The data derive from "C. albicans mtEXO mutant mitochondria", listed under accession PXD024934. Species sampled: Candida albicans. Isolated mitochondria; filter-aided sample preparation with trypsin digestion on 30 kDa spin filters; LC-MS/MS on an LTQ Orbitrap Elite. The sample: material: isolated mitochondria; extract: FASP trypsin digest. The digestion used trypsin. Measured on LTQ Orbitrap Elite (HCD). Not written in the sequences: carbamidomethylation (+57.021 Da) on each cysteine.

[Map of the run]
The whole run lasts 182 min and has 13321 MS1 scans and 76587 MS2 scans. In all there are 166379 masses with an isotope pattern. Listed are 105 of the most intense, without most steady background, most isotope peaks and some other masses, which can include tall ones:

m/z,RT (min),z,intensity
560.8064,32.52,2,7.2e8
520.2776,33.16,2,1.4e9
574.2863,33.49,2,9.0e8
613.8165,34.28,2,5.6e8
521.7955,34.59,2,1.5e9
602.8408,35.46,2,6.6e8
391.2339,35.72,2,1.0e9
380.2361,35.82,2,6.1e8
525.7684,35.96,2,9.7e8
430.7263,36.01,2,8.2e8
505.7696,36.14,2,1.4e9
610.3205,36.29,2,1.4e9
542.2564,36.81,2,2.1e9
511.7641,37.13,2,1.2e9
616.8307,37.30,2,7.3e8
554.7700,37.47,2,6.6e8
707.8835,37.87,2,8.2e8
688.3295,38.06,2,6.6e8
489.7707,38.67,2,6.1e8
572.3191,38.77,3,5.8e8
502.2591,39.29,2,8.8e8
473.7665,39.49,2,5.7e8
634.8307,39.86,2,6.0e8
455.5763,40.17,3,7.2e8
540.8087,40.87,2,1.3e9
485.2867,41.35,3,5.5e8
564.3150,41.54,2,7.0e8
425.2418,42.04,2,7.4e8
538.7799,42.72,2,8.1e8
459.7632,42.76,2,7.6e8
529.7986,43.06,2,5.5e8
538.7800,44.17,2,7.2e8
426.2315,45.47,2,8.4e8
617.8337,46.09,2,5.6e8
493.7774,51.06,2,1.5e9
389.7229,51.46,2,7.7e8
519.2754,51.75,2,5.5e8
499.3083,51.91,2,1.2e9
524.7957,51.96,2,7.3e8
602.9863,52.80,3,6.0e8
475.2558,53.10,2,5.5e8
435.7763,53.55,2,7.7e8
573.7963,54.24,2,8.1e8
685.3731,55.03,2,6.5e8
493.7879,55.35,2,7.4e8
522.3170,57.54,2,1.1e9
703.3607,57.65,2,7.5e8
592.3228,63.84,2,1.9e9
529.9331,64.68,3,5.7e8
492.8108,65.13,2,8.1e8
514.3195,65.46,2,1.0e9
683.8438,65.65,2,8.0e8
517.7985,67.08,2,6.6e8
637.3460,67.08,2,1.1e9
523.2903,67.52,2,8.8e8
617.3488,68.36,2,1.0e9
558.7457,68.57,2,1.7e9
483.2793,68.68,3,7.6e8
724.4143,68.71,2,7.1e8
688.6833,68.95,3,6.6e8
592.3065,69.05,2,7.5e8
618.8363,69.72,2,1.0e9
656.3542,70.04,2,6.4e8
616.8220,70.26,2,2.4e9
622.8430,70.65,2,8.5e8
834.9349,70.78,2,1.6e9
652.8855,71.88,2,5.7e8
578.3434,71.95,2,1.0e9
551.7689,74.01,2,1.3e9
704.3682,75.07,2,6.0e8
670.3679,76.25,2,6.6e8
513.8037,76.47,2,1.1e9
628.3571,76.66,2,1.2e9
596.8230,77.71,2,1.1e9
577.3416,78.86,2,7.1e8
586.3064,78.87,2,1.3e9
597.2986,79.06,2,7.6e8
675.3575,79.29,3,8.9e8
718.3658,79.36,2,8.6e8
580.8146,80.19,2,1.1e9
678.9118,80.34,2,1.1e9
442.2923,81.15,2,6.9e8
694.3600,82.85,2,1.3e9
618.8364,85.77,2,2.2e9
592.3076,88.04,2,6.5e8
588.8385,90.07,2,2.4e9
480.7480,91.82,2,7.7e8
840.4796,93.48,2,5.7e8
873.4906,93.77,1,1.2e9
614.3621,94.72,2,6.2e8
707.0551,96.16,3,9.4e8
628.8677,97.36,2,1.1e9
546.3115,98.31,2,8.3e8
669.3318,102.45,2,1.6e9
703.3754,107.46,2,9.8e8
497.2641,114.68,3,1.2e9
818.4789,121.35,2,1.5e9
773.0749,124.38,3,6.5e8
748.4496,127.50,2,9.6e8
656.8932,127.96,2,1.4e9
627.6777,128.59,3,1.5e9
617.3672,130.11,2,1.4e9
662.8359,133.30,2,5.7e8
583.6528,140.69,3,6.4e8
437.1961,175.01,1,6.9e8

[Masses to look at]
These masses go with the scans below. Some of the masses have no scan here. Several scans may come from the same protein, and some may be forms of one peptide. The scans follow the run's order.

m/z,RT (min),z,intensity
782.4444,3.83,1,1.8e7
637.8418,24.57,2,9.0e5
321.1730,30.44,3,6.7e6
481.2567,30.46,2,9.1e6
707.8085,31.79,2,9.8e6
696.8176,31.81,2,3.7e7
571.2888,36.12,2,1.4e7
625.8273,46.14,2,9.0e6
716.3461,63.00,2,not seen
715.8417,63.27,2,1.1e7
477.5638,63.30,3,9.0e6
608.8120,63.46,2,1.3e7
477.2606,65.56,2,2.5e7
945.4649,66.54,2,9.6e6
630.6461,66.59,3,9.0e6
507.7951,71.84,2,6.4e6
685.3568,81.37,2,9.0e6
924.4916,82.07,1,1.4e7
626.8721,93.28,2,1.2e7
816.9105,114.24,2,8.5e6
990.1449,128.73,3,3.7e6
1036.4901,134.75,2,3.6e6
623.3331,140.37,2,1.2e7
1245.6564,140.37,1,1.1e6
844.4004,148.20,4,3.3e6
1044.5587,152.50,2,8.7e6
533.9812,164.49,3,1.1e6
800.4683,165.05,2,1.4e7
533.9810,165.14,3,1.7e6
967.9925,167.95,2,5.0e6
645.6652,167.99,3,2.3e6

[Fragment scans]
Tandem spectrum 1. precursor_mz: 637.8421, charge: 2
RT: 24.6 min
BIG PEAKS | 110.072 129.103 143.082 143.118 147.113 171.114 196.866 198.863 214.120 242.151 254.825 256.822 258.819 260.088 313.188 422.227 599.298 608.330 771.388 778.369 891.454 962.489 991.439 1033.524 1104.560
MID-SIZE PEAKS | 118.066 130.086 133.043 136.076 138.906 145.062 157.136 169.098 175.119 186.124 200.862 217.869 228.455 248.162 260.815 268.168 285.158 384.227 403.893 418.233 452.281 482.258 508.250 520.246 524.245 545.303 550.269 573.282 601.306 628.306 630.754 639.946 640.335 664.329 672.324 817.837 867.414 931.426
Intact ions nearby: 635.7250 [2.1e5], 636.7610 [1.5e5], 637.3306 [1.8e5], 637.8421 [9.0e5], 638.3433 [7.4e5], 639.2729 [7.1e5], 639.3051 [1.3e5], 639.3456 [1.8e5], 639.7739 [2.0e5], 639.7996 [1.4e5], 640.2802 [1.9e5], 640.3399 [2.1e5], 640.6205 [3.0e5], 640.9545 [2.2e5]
Ion assignments: 147.113 [y1 +K], 248.162 [y2 +T], 422.227 [y4 +SS], 664.329 [y6 +NQ], 778.369 [y7 +N], 891.454 [y8 +I], 962.489 [y9 +A], 1033.524 [y10 +A], 1104.560 [y11 +A], 171.114 [b2 +VA], 242.151 [b3 +A], 313.188 [b4 +A], 384.227 [b5 +A], 129.103 [y1-18], 130.086 [y1-17], 143.118 [a2], 214.120 [int. AAA], 285.158 [int. AAAA]
Peptide candidates:
#1 VAAAAINNQSSTK | 0.99
Protein: Eukaryotic translation initiation factor 3 subunit B (PRT1, Q5AGV4)

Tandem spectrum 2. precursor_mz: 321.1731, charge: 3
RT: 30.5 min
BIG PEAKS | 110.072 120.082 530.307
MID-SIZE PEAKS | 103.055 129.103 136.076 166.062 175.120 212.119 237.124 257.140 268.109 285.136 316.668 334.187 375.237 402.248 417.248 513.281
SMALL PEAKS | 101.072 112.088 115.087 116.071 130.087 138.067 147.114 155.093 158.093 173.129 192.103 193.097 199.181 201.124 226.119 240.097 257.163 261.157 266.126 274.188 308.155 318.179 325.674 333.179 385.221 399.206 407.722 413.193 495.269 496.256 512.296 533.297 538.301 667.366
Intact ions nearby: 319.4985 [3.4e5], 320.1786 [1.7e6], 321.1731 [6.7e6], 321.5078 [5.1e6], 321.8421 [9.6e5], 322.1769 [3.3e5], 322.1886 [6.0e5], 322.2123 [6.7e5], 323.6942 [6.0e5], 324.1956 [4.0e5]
Ion assignments: 175.120 [y1 +R], 274.188 [y2 +V], 402.248 [y3 +Q], 530.307 [y4 +Q], 667.366 [y5 +H], 334.187 [y5^2], 407.722 [y6^2 +F], 158.093 [y1-17], 257.163 [y2-17], 385.221 [y3-17], 512.296 [y4-18], 513.281 [y4-17], 325.674 [y5-17^2], 399.206 [y6-17^2], 257.140 [int. FH-28], 266.126 [int. HQ], 285.136 [int. FH], 413.193 [int. FHQ], 101.072 [immonium Q], 110.072 [immonium H], 112.088 [immonium R-17], 120.082 [immonium F]
Peptide candidates:
#1 FFHQQVR | 0.99
Protein: Eukaryotic translation initiation factor 3 subunit B (PRT1, Q5AGV4)

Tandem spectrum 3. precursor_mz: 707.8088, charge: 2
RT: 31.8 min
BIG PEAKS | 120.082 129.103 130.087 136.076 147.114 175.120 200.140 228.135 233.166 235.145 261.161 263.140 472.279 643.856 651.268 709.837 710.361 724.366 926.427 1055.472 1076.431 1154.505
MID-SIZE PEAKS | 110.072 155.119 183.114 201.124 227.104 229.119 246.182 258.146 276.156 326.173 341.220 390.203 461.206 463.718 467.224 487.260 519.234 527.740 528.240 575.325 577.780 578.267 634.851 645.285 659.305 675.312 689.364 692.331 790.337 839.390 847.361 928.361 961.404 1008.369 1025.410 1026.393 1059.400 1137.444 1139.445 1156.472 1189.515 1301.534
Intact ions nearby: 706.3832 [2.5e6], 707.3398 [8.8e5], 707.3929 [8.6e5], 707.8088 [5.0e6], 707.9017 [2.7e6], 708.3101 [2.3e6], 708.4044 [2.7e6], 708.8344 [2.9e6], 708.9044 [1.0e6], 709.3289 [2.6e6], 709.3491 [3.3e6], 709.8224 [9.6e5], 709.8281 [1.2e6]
Ion assignments: none made
Peptide candidates: unassigned

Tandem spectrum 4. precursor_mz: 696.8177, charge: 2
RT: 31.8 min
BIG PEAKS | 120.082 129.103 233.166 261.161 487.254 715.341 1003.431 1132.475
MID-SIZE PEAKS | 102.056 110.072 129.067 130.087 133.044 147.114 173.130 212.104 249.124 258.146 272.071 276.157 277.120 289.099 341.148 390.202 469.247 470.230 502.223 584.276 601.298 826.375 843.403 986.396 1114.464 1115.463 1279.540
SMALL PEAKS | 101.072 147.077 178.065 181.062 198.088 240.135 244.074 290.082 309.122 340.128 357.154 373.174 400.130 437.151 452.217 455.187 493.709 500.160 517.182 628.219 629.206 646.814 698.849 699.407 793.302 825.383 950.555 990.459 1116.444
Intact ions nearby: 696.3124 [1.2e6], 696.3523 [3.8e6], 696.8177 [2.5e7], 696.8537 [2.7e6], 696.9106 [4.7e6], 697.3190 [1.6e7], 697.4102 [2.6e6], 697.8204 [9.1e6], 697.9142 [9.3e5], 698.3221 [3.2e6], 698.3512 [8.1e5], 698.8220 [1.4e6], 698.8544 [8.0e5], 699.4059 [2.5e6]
Ion assignments: 147.114 [y1 +K], 276.157 [y2 +E], 487.254 [y4 +PN], 601.298 [y5 +N], 715.341 [y6 +N], 843.403 [y7 +Q], 502.223 [y8^2 +C], 1132.475 [y9 +E], 1279.540 [y10 +F], 261.161 [b2 +IF], 390.202 [b3 +E], 1003.431 [b8], 129.103 [y1-18], 130.087 [y1-17], 258.146 [y2-18], 373.174 [y3-17], 469.247 [y4-18], 470.230 [y4-17], 584.276 [y5-17], 825.383 [y7-18], 826.375 [y7-17], 493.709 [y8-17^2], 1114.464 [y9-18], 233.166 [a2], 212.104 [int. NP], 249.124 [int. FE-28], 272.071 [int. EC-18], 277.120 [int. FE], 289.099 [int. CQ], 290.082 [int. EC], 341.148 [int. PNE], 357.154 [int. QNN], 437.151 [int. FEC], 517.182 [int. CQNN], 101.072 [immonium Q], 102.056 [immonium E], 120.082 [immonium F], 133.044 [immonium C(cam)], 1115.463 [y9-18+i]
Peptide candidates:
#1 IFECQNNPNEK | 0.99
Protein: Importin subunit alpha (CAALFM_C500150CA, A0A1D8PMU8)

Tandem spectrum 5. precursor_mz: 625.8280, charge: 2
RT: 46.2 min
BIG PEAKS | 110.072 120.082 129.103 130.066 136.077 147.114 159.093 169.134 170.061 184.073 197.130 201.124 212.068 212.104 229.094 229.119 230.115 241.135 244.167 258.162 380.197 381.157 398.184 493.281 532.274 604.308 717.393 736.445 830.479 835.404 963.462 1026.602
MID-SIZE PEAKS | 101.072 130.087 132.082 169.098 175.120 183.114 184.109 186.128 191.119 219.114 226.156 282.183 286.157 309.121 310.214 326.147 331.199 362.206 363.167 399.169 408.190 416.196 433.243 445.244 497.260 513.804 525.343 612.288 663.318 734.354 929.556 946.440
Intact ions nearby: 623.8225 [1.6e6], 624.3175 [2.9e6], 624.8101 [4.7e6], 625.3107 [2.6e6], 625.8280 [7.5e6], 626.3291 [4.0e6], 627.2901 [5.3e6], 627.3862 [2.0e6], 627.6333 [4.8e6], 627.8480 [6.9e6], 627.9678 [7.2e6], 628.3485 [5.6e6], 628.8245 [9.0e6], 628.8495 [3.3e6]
Ion assignments: 147.114 [y1 +K], 244.167 [y2 +P], 525.343 [y5 +PAI], 736.445 [y7 +PN], 229.119 [b2 +LD], 129.103 [y1-18], 130.087 [y1-17], 226.156 [y2-18], 201.124 [a2]
Peptide candidates:
#1 LDDGNPNPAIPK | 0.90
Protein: Eukaryotic translation initiation factor 3 subunit B (PRT1, Q5AGV4)
Probable co-eluting peptide: WVQTAMSGGPSK, charge 2, m/z 624.81; its peaks: 286.157 [b2], 331.199 [y3], 445.244 [y5], 532.274 [y6], 663.318 [y7], 734.354 [y8], 835.404 [y9], 963.462 [y10]

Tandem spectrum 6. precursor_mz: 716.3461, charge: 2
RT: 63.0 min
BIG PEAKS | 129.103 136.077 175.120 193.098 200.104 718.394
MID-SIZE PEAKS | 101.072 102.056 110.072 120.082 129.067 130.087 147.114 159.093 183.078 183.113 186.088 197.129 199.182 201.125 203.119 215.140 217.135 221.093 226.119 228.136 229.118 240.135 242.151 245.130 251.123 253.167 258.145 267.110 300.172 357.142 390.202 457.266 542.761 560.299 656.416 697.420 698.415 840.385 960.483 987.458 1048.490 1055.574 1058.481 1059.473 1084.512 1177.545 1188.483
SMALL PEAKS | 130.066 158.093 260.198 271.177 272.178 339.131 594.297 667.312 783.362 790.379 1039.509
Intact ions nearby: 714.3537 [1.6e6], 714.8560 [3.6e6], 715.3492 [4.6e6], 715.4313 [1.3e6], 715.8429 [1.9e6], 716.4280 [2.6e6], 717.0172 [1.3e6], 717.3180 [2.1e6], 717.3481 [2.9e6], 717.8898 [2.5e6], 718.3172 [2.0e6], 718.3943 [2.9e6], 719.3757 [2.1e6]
Ion assignments: 147.114 [y1 +K], 783.362 [y7], 840.385 [y8 +G], 987.458 [y9 +F], 1084.512 [y10 +P], 542.761 [y10^2], 200.104 [b2 +AQ], 129.103 [y1-18], 130.087 [y1-17], 183.078 [b2-17], 101.072 [immonium Q], 102.056 [immonium E], 110.072 [immonium H], 120.082 [immonium F]
Peptide candidates:
#1 AQFPFGPESEGHK at M+1 | 0.99
Protein: Eukaryotic translation initiation factor 3 subunit B (PRT1, Q5AGV4)

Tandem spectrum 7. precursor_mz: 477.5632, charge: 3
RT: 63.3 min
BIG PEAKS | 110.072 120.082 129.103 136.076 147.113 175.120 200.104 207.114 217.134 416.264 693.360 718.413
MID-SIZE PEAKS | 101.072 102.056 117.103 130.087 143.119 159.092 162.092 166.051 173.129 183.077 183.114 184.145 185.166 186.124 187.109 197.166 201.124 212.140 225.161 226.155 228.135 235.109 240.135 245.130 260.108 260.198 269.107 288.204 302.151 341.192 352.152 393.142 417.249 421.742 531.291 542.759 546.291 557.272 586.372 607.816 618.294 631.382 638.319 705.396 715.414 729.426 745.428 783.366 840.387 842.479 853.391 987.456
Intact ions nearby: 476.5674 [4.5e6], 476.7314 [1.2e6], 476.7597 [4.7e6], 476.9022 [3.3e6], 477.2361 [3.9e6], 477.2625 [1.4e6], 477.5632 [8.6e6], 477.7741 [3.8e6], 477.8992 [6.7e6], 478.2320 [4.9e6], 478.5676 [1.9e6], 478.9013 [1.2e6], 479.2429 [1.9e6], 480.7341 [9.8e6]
Ion assignments: 147.113 [y1 +K], 341.192 [y3 +GH], 557.272 [y5 +SE], 783.366 [y7 +PE], 840.387 [y8 +G], 987.456 [y9 +F], 542.759 [y10^2 +P], 200.104 [b2 +AQ], 129.103 [y1-18], 130.087 [y1-17], 183.077 [b2-17], 302.151 [int. PFG], 101.072 [immonium Q], 102.056 [immonium E], 110.072 [immonium H], 120.082 [immonium F]
Peptide candidates:
#1 AQFPFGPESEGHK | 0.99
Protein: Eukaryotic translation initiation factor 3 subunit B (PRT1, Q5AGV4)
Probable co-eluting peptide: VCFEELR, charge 2, m/z 476.73; its peaks: 175.120 [y1], 260.108 [b2], 288.204 [y2], 417.249 [y3], 546.291 [y4], 693.360 [y5], 853.391 [y6]

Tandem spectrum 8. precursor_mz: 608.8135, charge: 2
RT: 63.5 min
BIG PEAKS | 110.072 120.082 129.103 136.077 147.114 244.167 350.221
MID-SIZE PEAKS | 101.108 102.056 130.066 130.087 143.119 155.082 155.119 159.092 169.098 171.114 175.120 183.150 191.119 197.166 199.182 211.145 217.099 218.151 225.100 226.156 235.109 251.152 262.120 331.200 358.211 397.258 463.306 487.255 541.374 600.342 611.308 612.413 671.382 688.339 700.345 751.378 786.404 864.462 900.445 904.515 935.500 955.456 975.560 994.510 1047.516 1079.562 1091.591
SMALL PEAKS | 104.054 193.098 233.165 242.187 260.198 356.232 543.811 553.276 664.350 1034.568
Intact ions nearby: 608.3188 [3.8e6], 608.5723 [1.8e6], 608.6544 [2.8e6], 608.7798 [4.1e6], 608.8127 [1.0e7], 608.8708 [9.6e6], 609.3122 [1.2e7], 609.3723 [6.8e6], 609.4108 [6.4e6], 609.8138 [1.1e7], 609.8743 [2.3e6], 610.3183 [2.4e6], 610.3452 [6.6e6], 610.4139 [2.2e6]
Ion assignments: 147.114 [y1 +K], 244.167 [y2 +P], 331.200 [y3 +S], 664.350 [y5 +FW], 1079.562 [y9], 225.100 [b2 +HS], 553.276 [b5 +NTI], 700.345 [b6 +F], 129.103 [y1-18], 130.087 [y1-17], 226.156 [y2-18], 955.456 [b8-18], 101.108 [immonium K], 110.072 [immonium H], 120.082 [immonium F], 159.092 [immonium W]
Peptide candidates:
#1 HSNTIFWSPK | 0.99
Protein: Eukaryotic translation initiation factor 3 subunit B (PRT1, Q5AGV4)
Probable co-eluting peptide: VAFNDALENPK, charge 2, m/z 609.31; its peaks: 171.114 [b2], 358.211 [y3], 487.255 [y4], 600.342 [y5], 786.404 [y7], 900.445 [y8], 1047.516 [y9]

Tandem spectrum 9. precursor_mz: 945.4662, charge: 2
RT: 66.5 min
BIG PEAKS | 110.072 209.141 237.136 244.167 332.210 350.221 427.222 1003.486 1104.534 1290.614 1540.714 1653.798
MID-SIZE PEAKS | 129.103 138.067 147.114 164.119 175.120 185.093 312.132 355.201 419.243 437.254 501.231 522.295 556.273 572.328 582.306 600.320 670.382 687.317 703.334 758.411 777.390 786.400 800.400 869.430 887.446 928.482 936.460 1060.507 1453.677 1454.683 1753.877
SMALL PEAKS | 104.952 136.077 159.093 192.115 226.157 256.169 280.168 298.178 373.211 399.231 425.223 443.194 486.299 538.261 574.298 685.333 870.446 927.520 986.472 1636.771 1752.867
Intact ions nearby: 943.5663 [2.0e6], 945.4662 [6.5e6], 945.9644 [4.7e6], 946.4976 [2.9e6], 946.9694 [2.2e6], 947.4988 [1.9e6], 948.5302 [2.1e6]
Ion assignments: 175.120 [y1 +R], 777.390 [y7], 1003.486 [y9 +PE], 1104.534 [y10 +T], 1290.614 [y11 +W], 1453.677 [y12 +Y], 1540.714 [y13 +S], 1653.798 [y14 +L], 1752.867 [y15 +V], 237.136 [b2 +HV], 350.221 [b3 +L], 437.254 [b4 +S], 600.320 [b5 +Y], 786.400 [b6 +W], 887.446 [b7 +T], 1636.771 [y14-17], 332.210 [b3-18], 419.243 [b4-18], 582.306 [b5-18], 869.430 [b7-18], 209.141 [a2], 936.460 [p-18^2], 110.072 [immonium H], 136.077 [immonium Y], 159.093 [immonium W], 1454.683 [y12+i], 1753.877 [y15+i]
Peptide candidates:
#1 HVLSYWTPESTNQTAR | 0.99
Protein: Eukaryotic translation initiation factor 3 subunit B (PRT1, Q5AGV4)

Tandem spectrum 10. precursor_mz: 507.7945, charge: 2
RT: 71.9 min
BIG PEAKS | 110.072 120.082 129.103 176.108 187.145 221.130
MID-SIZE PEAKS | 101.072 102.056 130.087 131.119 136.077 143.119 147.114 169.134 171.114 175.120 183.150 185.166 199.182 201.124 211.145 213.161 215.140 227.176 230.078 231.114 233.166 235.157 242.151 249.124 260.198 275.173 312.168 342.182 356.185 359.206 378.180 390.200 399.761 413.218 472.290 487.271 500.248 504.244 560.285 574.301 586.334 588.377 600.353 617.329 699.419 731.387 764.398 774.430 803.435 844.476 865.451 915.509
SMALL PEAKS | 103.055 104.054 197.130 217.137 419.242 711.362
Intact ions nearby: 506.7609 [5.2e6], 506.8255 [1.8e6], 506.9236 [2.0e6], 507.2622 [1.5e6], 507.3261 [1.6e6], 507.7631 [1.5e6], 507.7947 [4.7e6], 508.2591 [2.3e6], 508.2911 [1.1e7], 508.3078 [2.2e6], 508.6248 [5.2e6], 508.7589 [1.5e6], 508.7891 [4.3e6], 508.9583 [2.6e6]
Ion assignments: 175.120 [y1 +R], 359.206 [y3 +PS], 472.290 [y4 +I], 600.353 [y5 +Q], 731.387 [y6 +M], 844.476 [y7 +L], 915.509 [y8 +A], 171.114 [b2 +VA], 342.182 [y3-17], 143.119 [a2], 101.072 [immonium Q], 104.054 [immonium M]
Peptide candidates:
#1 VALMQIPSR | 0.90
Protein: Eukaryotic translation initiation factor 3 subunit B (PRT1, Q5AGV4)

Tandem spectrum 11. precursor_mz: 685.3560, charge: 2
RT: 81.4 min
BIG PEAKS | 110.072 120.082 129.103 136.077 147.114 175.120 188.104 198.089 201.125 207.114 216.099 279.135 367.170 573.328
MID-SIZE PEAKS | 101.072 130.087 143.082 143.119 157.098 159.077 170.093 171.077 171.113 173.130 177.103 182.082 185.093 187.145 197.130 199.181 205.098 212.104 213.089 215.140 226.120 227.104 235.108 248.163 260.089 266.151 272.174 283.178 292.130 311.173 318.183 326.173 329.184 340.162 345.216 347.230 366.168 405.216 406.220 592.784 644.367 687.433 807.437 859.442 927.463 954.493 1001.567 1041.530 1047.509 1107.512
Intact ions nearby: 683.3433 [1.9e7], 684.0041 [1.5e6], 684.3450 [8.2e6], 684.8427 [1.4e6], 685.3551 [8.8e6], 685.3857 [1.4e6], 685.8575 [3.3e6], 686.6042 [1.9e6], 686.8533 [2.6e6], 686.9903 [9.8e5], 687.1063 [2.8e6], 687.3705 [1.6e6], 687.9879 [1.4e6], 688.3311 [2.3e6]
Ion assignments: 147.114 [y1 +K], 248.163 [y2 +T], 347.230 [y3 +V], 573.328 [y5 +PE], 644.367 [y6 +A], 807.437 [y7 +Y], 954.493 [y8 +F], 1041.530 [y9 +S], 216.099 [b2 +NT], 329.184 [b3 +I], 129.103 [y1-18], 130.087 [y1-17], 198.089 [b2-18], 311.173 [b3-18], 188.104 [a2], 326.173 [int. PEV], 120.082 [immonium F], 136.077 [immonium Y]
Peptide candidates:
#1 NTISFYAPEVTK | 0.99
Protein: Eukaryotic translation initiation factor 3 subunit B (PRT1, Q5AGV4)

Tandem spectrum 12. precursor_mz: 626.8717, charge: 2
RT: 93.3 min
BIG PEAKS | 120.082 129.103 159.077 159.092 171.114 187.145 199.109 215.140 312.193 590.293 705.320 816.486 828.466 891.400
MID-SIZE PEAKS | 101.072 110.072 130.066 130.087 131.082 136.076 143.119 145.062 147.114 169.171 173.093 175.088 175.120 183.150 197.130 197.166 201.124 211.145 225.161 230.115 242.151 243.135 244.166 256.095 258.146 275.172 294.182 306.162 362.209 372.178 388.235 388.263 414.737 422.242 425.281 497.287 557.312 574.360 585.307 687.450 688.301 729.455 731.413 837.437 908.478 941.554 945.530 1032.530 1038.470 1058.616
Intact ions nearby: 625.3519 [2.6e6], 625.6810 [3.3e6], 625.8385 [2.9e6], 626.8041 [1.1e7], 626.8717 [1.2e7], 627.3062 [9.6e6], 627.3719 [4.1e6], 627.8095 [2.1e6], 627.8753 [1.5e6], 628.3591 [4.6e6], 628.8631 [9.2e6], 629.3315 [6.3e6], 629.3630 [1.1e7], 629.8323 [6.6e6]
Ion assignments: 147.114 [y1 +K], 244.166 [y2 +P], 731.413 [y6], 828.466 [y7 +P], 414.737 [y7^2], 941.554 [y8 +L], 199.109 [b2 +TP], 312.193 [b3 +I], 425.281 [b4 +L], 129.103 [y1-18], 130.087 [y1-17], 294.182 [b3-18], 171.114 [a2], 422.242 [int. PPIN], 585.307 [int. PPINY], 136.076 [immonium Y]
Peptide candidates:
#1 TPILPPINYPK | 0.99
Protein: Chorismate mutase (ARO7, Q59TS4)

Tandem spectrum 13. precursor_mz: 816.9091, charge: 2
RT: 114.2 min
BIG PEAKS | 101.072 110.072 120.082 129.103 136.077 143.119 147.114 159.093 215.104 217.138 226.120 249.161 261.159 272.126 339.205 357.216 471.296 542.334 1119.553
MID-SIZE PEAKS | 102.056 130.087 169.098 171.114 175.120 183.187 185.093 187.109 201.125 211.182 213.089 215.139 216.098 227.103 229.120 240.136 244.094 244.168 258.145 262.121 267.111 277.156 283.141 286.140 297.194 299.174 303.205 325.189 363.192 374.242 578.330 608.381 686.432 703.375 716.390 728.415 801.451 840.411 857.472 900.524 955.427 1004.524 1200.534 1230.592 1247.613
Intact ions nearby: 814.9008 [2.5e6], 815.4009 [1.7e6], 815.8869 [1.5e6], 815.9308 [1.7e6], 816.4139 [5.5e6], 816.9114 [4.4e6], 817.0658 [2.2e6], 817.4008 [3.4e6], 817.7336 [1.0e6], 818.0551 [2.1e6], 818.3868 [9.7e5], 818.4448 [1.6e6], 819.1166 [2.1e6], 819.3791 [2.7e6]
Ion assignments: 147.114 [y1 +K], 303.205 [y3 +GV], 374.242 [y4 +A], 471.296 [y5 +P], 542.334 [y6 +A], 728.415 [y7 +W], 1004.524 [y9 +FE], 1119.553 [y10 +D], 1247.613 [y11 +Q], 215.104 [b2 +VD], 272.126 [b3 +G], 129.103 [y1-18], 130.087 [y1-17], 357.216 [y4-17], 1230.592 [y11-17], 187.109 [a2], 143.119 [int. GI-28], 169.098 [int. AP], 171.114 [int. GI], 216.098 [int. QD-28], 226.120 [int. PAG], 240.136 [int. APA], 244.094 [int. QD], 286.140 [int. DGI], 299.174 [int. GIQ], 325.189 [int. PAGV], 101.072 [immonium Q], 102.056 [immonium E], 120.082 [immonium F], 159.093 [immonium W]
Peptide candidates:
#1 VDGIQDFEWAPAGVK at M+1 | 0.99
Protein: Eukaryotic translation initiation factor 3 subunit B (PRT1, Q5AGV4)

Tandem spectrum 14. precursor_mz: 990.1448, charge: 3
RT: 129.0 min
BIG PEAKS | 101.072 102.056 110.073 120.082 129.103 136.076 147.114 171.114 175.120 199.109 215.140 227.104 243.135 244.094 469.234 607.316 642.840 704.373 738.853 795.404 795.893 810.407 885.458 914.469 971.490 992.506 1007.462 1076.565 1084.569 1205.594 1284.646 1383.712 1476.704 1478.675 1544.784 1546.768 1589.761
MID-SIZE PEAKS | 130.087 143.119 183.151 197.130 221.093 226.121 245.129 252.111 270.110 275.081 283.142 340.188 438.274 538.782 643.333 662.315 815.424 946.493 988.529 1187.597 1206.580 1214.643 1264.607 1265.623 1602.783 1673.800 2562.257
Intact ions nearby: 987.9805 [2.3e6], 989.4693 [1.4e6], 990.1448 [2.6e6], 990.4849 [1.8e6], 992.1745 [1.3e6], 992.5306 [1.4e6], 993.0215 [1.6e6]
Ion assignments: 147.114 [y1 +K], 704.373 [y6], 1076.565 [y9 +PFQ], 538.782 [y9^2], 1205.594 [y10 +E], 1544.784 [y13 +PEI], 1673.800 [y14 +E], 221.093 [b2 +YG], 662.315 [b7], 129.103 [y1-18], 130.087 [y1-17], 1187.597 [y10-18], 885.458 [y15-17^2], 244.094 [int. DGA], 340.188 [int. IEP], 469.234 [int. IEPE], 101.072 [immonium Q], 102.056 [immonium E], 110.073 [immonium H], 120.082 [immonium F], 136.076 [immonium Y]
Peptide candidates:
#1 YGVDGAVNEEFIEPEIEPFQSHGYLK at M+1 | 0.85
Protein: Eukaryotic translation initiation factor 3 subunit B (PRT1, Q5AGV4)

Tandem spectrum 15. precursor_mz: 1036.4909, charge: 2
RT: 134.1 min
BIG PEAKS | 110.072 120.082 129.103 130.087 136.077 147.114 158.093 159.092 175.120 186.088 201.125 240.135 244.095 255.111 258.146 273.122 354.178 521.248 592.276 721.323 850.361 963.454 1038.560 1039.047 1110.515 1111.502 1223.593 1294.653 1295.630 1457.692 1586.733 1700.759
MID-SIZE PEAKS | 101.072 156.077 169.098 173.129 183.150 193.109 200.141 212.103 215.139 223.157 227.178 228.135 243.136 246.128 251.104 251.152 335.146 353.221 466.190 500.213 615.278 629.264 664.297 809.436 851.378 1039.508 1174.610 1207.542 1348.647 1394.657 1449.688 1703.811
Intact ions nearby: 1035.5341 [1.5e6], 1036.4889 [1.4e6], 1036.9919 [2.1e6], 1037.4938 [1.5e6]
Ion assignments: 147.114 [y1 +K], 521.248 [y5], 592.276 [y6 +A], 721.323 [y7 +E], 850.361 [y8 +E], 963.454 [y9 +I], 1110.515 [y10 +F], 1223.593 [y11 +L], 1294.653 [y12 +A], 1457.692 [y13 +Y], 1586.733 [y14 +E], 1700.759 [y15 +N], 186.088 [b2 +NA], 273.122 [b3 +S], 615.278 [b6 +VNE], 129.103 [y1-18], 130.087 [y1-17], 258.146 [y2-18], 255.111 [b3-18], 354.178 [b4-18], 158.093 [a2], 215.139 [int. IE-28], 243.136 [int. IE], 244.095 [int. NE], 120.082 [immonium F], 136.077 [immonium Y]
Peptide candidates:
#1 NASVNEYALFIEEAGGMEK | 0.99
Protein: Importin subunit alpha (CAALFM_C500150CA, A0A1D8PMU8)

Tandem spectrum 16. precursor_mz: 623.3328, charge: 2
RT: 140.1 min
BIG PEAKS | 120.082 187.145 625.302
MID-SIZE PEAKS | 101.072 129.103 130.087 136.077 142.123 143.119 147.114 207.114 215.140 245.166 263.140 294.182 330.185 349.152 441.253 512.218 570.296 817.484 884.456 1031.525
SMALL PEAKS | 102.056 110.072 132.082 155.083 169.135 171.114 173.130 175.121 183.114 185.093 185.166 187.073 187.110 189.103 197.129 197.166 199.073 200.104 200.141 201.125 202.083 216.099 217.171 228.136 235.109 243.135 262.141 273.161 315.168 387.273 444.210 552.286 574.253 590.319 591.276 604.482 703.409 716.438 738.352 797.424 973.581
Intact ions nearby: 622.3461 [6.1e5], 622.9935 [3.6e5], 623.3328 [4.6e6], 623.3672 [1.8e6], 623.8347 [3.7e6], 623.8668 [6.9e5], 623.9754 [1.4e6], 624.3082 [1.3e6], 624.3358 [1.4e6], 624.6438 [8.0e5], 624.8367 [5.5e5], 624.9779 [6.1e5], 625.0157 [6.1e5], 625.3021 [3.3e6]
Ion assignments: 147.114 [y1 +K], 294.182 [y2 +F], 441.253 [y3 +F], 570.296 [y4 +E], 797.424 [y6 +NL], 884.456 [y7 +S], 1031.525 [y8 +F], 215.140 [b2 +TI], 129.103 [y1-18], 130.087 [y1-17], 552.286 [y4-18], 197.129 [b2-18], 187.145 [a2], 200.141 [int. NL-28], 202.083 [int. SN], 207.114 [int. FS-28], 228.136 [int. NL], 235.109 [int. FS], 243.135 [int. LE], 315.168 [int. SNL], 349.152 [int. FSN], 444.210 [int. SNLE], 102.056 [immonium E], 120.082 [immonium F]
Peptide candidates:
#1 TIFSNLEFFK | 0.99
Protein: Eukaryotic translation initiation factor 3 subunit B (PRT1, Q5AGV4)

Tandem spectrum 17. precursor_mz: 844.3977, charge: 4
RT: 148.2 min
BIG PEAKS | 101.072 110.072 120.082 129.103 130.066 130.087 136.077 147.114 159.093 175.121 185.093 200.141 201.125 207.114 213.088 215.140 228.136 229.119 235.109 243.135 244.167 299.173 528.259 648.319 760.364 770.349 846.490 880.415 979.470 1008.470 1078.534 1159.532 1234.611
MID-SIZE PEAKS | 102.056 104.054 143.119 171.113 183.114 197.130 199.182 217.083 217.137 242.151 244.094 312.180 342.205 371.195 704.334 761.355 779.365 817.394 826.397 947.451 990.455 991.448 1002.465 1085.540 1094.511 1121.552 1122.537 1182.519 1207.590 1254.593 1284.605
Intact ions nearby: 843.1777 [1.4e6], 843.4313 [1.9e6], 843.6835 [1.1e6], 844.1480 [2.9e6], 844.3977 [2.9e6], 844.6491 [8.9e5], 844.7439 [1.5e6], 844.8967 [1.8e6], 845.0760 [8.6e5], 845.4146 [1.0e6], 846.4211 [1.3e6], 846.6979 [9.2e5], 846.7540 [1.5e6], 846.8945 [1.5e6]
Ion assignments: none made
Peptide candidates: no confident match
A peptide near this m/z would explain some peaks: NIAAGNYPSWTAYIQTMTEAEAK, charge 3, m/z 844.07; its peaks: 147.114 [y1], 228.136 [b2], 299.173 [b3], 648.319 [y6], 704.334 [b7], 779.365 [y7], 1008.470 [y9], 1121.552 [y10], 1284.605 [y11]

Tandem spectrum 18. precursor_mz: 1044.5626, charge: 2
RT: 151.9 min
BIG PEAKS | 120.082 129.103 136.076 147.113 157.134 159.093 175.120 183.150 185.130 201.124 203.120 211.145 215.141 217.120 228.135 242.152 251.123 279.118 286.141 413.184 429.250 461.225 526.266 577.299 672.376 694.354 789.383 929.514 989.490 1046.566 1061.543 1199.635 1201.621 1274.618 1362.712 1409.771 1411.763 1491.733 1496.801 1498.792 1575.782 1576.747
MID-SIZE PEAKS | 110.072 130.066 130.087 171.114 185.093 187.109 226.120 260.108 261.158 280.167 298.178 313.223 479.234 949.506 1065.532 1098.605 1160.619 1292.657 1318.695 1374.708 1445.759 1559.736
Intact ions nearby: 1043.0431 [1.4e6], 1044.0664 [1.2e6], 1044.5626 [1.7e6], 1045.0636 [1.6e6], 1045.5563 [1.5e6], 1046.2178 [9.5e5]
Ion assignments: 175.120 [y1 +R], 577.299 [y5], 789.383 [y7 +PD], 989.490 [y9 +SL], 1199.635 [y11 +PI], 1409.771 [y13 +PI], 1496.801 [y14 +S], 279.118 [b2 +FM], 479.234 [b4 +VT], 461.225 [b4-18], 251.123 [a2], 280.167 [int. LSP-18], 298.178 [int. LSP], 120.082 [immonium F]
Peptide candidates:
#1 FMVTLSPIPISLPDSTVDR | 0.99
Protein: Eukaryotic translation initiation factor 3 subunit B (PRT1, Q5AGV4)

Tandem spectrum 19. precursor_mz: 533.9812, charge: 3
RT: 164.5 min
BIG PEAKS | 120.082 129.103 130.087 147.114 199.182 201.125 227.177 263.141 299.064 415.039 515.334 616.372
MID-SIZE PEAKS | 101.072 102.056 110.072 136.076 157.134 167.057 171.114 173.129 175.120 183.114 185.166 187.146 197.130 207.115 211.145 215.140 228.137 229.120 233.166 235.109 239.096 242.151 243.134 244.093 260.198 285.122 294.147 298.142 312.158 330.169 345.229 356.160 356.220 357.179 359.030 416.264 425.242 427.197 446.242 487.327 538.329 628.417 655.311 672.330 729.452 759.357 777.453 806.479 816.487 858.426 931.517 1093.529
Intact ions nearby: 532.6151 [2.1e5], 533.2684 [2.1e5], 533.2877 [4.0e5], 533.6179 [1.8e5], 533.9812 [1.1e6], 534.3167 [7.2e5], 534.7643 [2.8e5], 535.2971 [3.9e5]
Ion assignments: 147.114 [y1 +K], 260.198 [y2 +L], 187.146 [y3^2 +I], 487.327 [y4 +N], 616.372 [y5 +E], 729.452 [y6 +L], 816.487 [y7 +S], 931.517 [y8 +D], 227.177 [b2 +II], 356.220 [b3 +E], 129.103 [y1-18], 130.087 [y1-17], 538.329 [b5-18], 199.182 [a2], 312.158 [int. EVT-18], 330.169 [int. EVT], 357.179 [int. LEN], 102.056 [immonium E]
Peptide candidates:
#1 IIEVTLDSLENILK | 0.99
Protein: Importin subunit alpha (CAALFM_C500150CA, A0A1D8PMU8)

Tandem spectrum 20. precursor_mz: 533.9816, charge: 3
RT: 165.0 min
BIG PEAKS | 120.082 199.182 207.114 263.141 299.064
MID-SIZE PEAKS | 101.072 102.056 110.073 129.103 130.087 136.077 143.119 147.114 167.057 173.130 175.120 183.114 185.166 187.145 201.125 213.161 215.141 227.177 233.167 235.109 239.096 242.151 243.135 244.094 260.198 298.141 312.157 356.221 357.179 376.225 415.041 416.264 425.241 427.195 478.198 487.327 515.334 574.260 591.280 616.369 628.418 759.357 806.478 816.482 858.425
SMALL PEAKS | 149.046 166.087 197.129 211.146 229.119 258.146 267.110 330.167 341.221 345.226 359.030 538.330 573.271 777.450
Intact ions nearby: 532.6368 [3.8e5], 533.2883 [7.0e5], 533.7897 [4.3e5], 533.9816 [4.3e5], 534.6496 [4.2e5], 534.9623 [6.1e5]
The same precursor as scan 19. The peaks in common include scan 19's b2, b3, y1, y2, y3^2, y4, y5 and y7.
Ion assignments: 147.114 [y1 +K], 260.198 [y2 +L], 187.145 [y3^2 +I], 487.327 [y4 +N], 616.369 [y5 +E], 816.482 [y7 +SL], 227.177 [b2 +II], 356.221 [b3 +E], 129.103 [y1-18], 130.087 [y1-17], 538.330 [b5-18], 199.182 [a2], 102.056 [immonium E]
Peptide candidates:
#1 IIEVTLDSLENILK | 0.90
Protein: Importin subunit alpha (CAALFM_C500150CA, A0A1D8PMU8)

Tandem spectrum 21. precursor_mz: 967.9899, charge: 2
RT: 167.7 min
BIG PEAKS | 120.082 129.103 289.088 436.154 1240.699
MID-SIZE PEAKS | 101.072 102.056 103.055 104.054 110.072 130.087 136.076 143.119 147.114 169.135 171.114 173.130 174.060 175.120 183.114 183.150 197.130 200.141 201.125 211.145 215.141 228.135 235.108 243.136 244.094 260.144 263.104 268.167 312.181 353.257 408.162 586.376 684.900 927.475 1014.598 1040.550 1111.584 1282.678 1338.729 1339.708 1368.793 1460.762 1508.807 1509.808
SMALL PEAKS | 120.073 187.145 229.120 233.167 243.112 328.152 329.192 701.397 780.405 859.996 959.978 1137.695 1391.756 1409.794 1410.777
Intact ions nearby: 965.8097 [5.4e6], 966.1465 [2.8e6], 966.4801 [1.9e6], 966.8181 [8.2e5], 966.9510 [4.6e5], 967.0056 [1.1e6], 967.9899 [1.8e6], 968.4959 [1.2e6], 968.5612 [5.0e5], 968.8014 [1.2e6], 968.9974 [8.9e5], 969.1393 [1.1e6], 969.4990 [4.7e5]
Ion assignments: 175.120 [y1 +R], 586.376 [y5], 701.397 [y6 +D], 1014.598 [y9 +TVL], 1240.699 [y11 +PE], 1368.793 [y12 +K], 684.900 [y12^2], 174.060 [b1 +(+42.01)-M], 289.088 [b2 +D], 436.154 [b3 +F], 408.162 [a3], 173.130 [int. TV-28], 183.114 [int. TV-18], 200.141 [int. NI-28], 201.125 [int. TV], 228.135 [int. NI], 229.120 [int. LD], 235.108 [int. DF-28], 260.144 [int. MK], 263.104 [int. DF], 328.152 [int. PET], 102.056 [immonium E], 104.054 [immonium M], 120.082 [immonium F]
Peptide candidates:
#1 (+42.01)-MDFMKPETVLDLANIR | 0.99
Protein: Chorismate mutase (ARO7, Q59TS4)

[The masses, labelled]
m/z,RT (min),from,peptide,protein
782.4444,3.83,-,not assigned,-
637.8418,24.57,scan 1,VAAAAINNQSSTK,PRT1
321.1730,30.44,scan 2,FFHQQVR,PRT1
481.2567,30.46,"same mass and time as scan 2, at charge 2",FFHQQVR,PRT1
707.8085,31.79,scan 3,not assigned,-
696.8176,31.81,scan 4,IFECQNNPNEK,Importin subunit alpha (A0A1D8PMU8)
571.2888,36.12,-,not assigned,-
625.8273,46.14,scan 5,LDDGNPNPAIPK,PRT1
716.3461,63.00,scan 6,AQFPFGPESEGHK at M+1,PRT1
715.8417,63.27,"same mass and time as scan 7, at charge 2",AQFPFGPESEGHK,PRT1
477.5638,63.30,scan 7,AQFPFGPESEGHK,PRT1
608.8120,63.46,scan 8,HSNTIFWSPK,PRT1
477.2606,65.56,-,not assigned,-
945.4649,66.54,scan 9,HVLSYWTPESTNQTAR,PRT1
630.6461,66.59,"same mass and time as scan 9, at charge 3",HVLSYWTPESTNQTAR,PRT1
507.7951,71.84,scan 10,VALMQIPSR,PRT1
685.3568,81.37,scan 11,NTISFYAPEVTK,PRT1
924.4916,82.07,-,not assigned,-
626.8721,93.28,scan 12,TPILPPINYPK,ARO7
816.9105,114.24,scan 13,VDGIQDFEWAPAGVK at M+1,PRT1
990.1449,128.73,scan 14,YGVDGAVNEEFIEPEIEPFQSHGYLK at M+1,PRT1
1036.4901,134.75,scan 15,NASVNEYALFIEEAGGMEK,Importin subunit alpha (A0A1D8PMU8)
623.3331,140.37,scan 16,TIFSNLEFFK,PRT1
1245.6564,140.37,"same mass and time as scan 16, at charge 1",TIFSNLEFFK,PRT1
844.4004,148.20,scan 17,not assigned,-
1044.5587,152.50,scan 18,FMVTLSPIPISLPDSTVDR,PRT1
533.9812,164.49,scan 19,IIEVTLDSLENILK,Importin subunit alpha (A0A1D8PMU8)
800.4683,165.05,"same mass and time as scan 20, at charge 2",IIEVTLDSLENILK,Importin subunit alpha (A0A1D8PMU8)
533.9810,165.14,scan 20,IIEVTLDSLENILK,Importin subunit alpha (A0A1D8PMU8)
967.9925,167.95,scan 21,(+42.01)-MDFMKPETVLDLANIR,ARO7
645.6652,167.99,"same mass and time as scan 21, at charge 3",(+42.01)-MDFMKPETVLDLANIR,ARO7

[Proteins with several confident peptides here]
- Scans 1, 2, 5, 6, 7, 8, 9, 10, 11, 13, 14, 16 and 18: 12 peptides of Eukaryotic translation initiation factor 3 subunit B (PRT1, Q5AGV4). These scans cover residues 128-153, 230-236, 246-277, 345-359, 370-394, 432-441, 476-499, 518-530 and 541-550 of its 739 residues.
- Scans 4, 15, 19 and 20: 3 peptides of Importin subunit alpha (CAALFM_C500150CA, A0A1D8PMU8). These scans cover residues 442-455 and 465-494 of its 543 residues.
- Scans 12 and 21: 2 peptides of Chorismate mutase (ARO7, Q59TS4). These scans cover residues 1-16 and 90-100 of its 268 residues.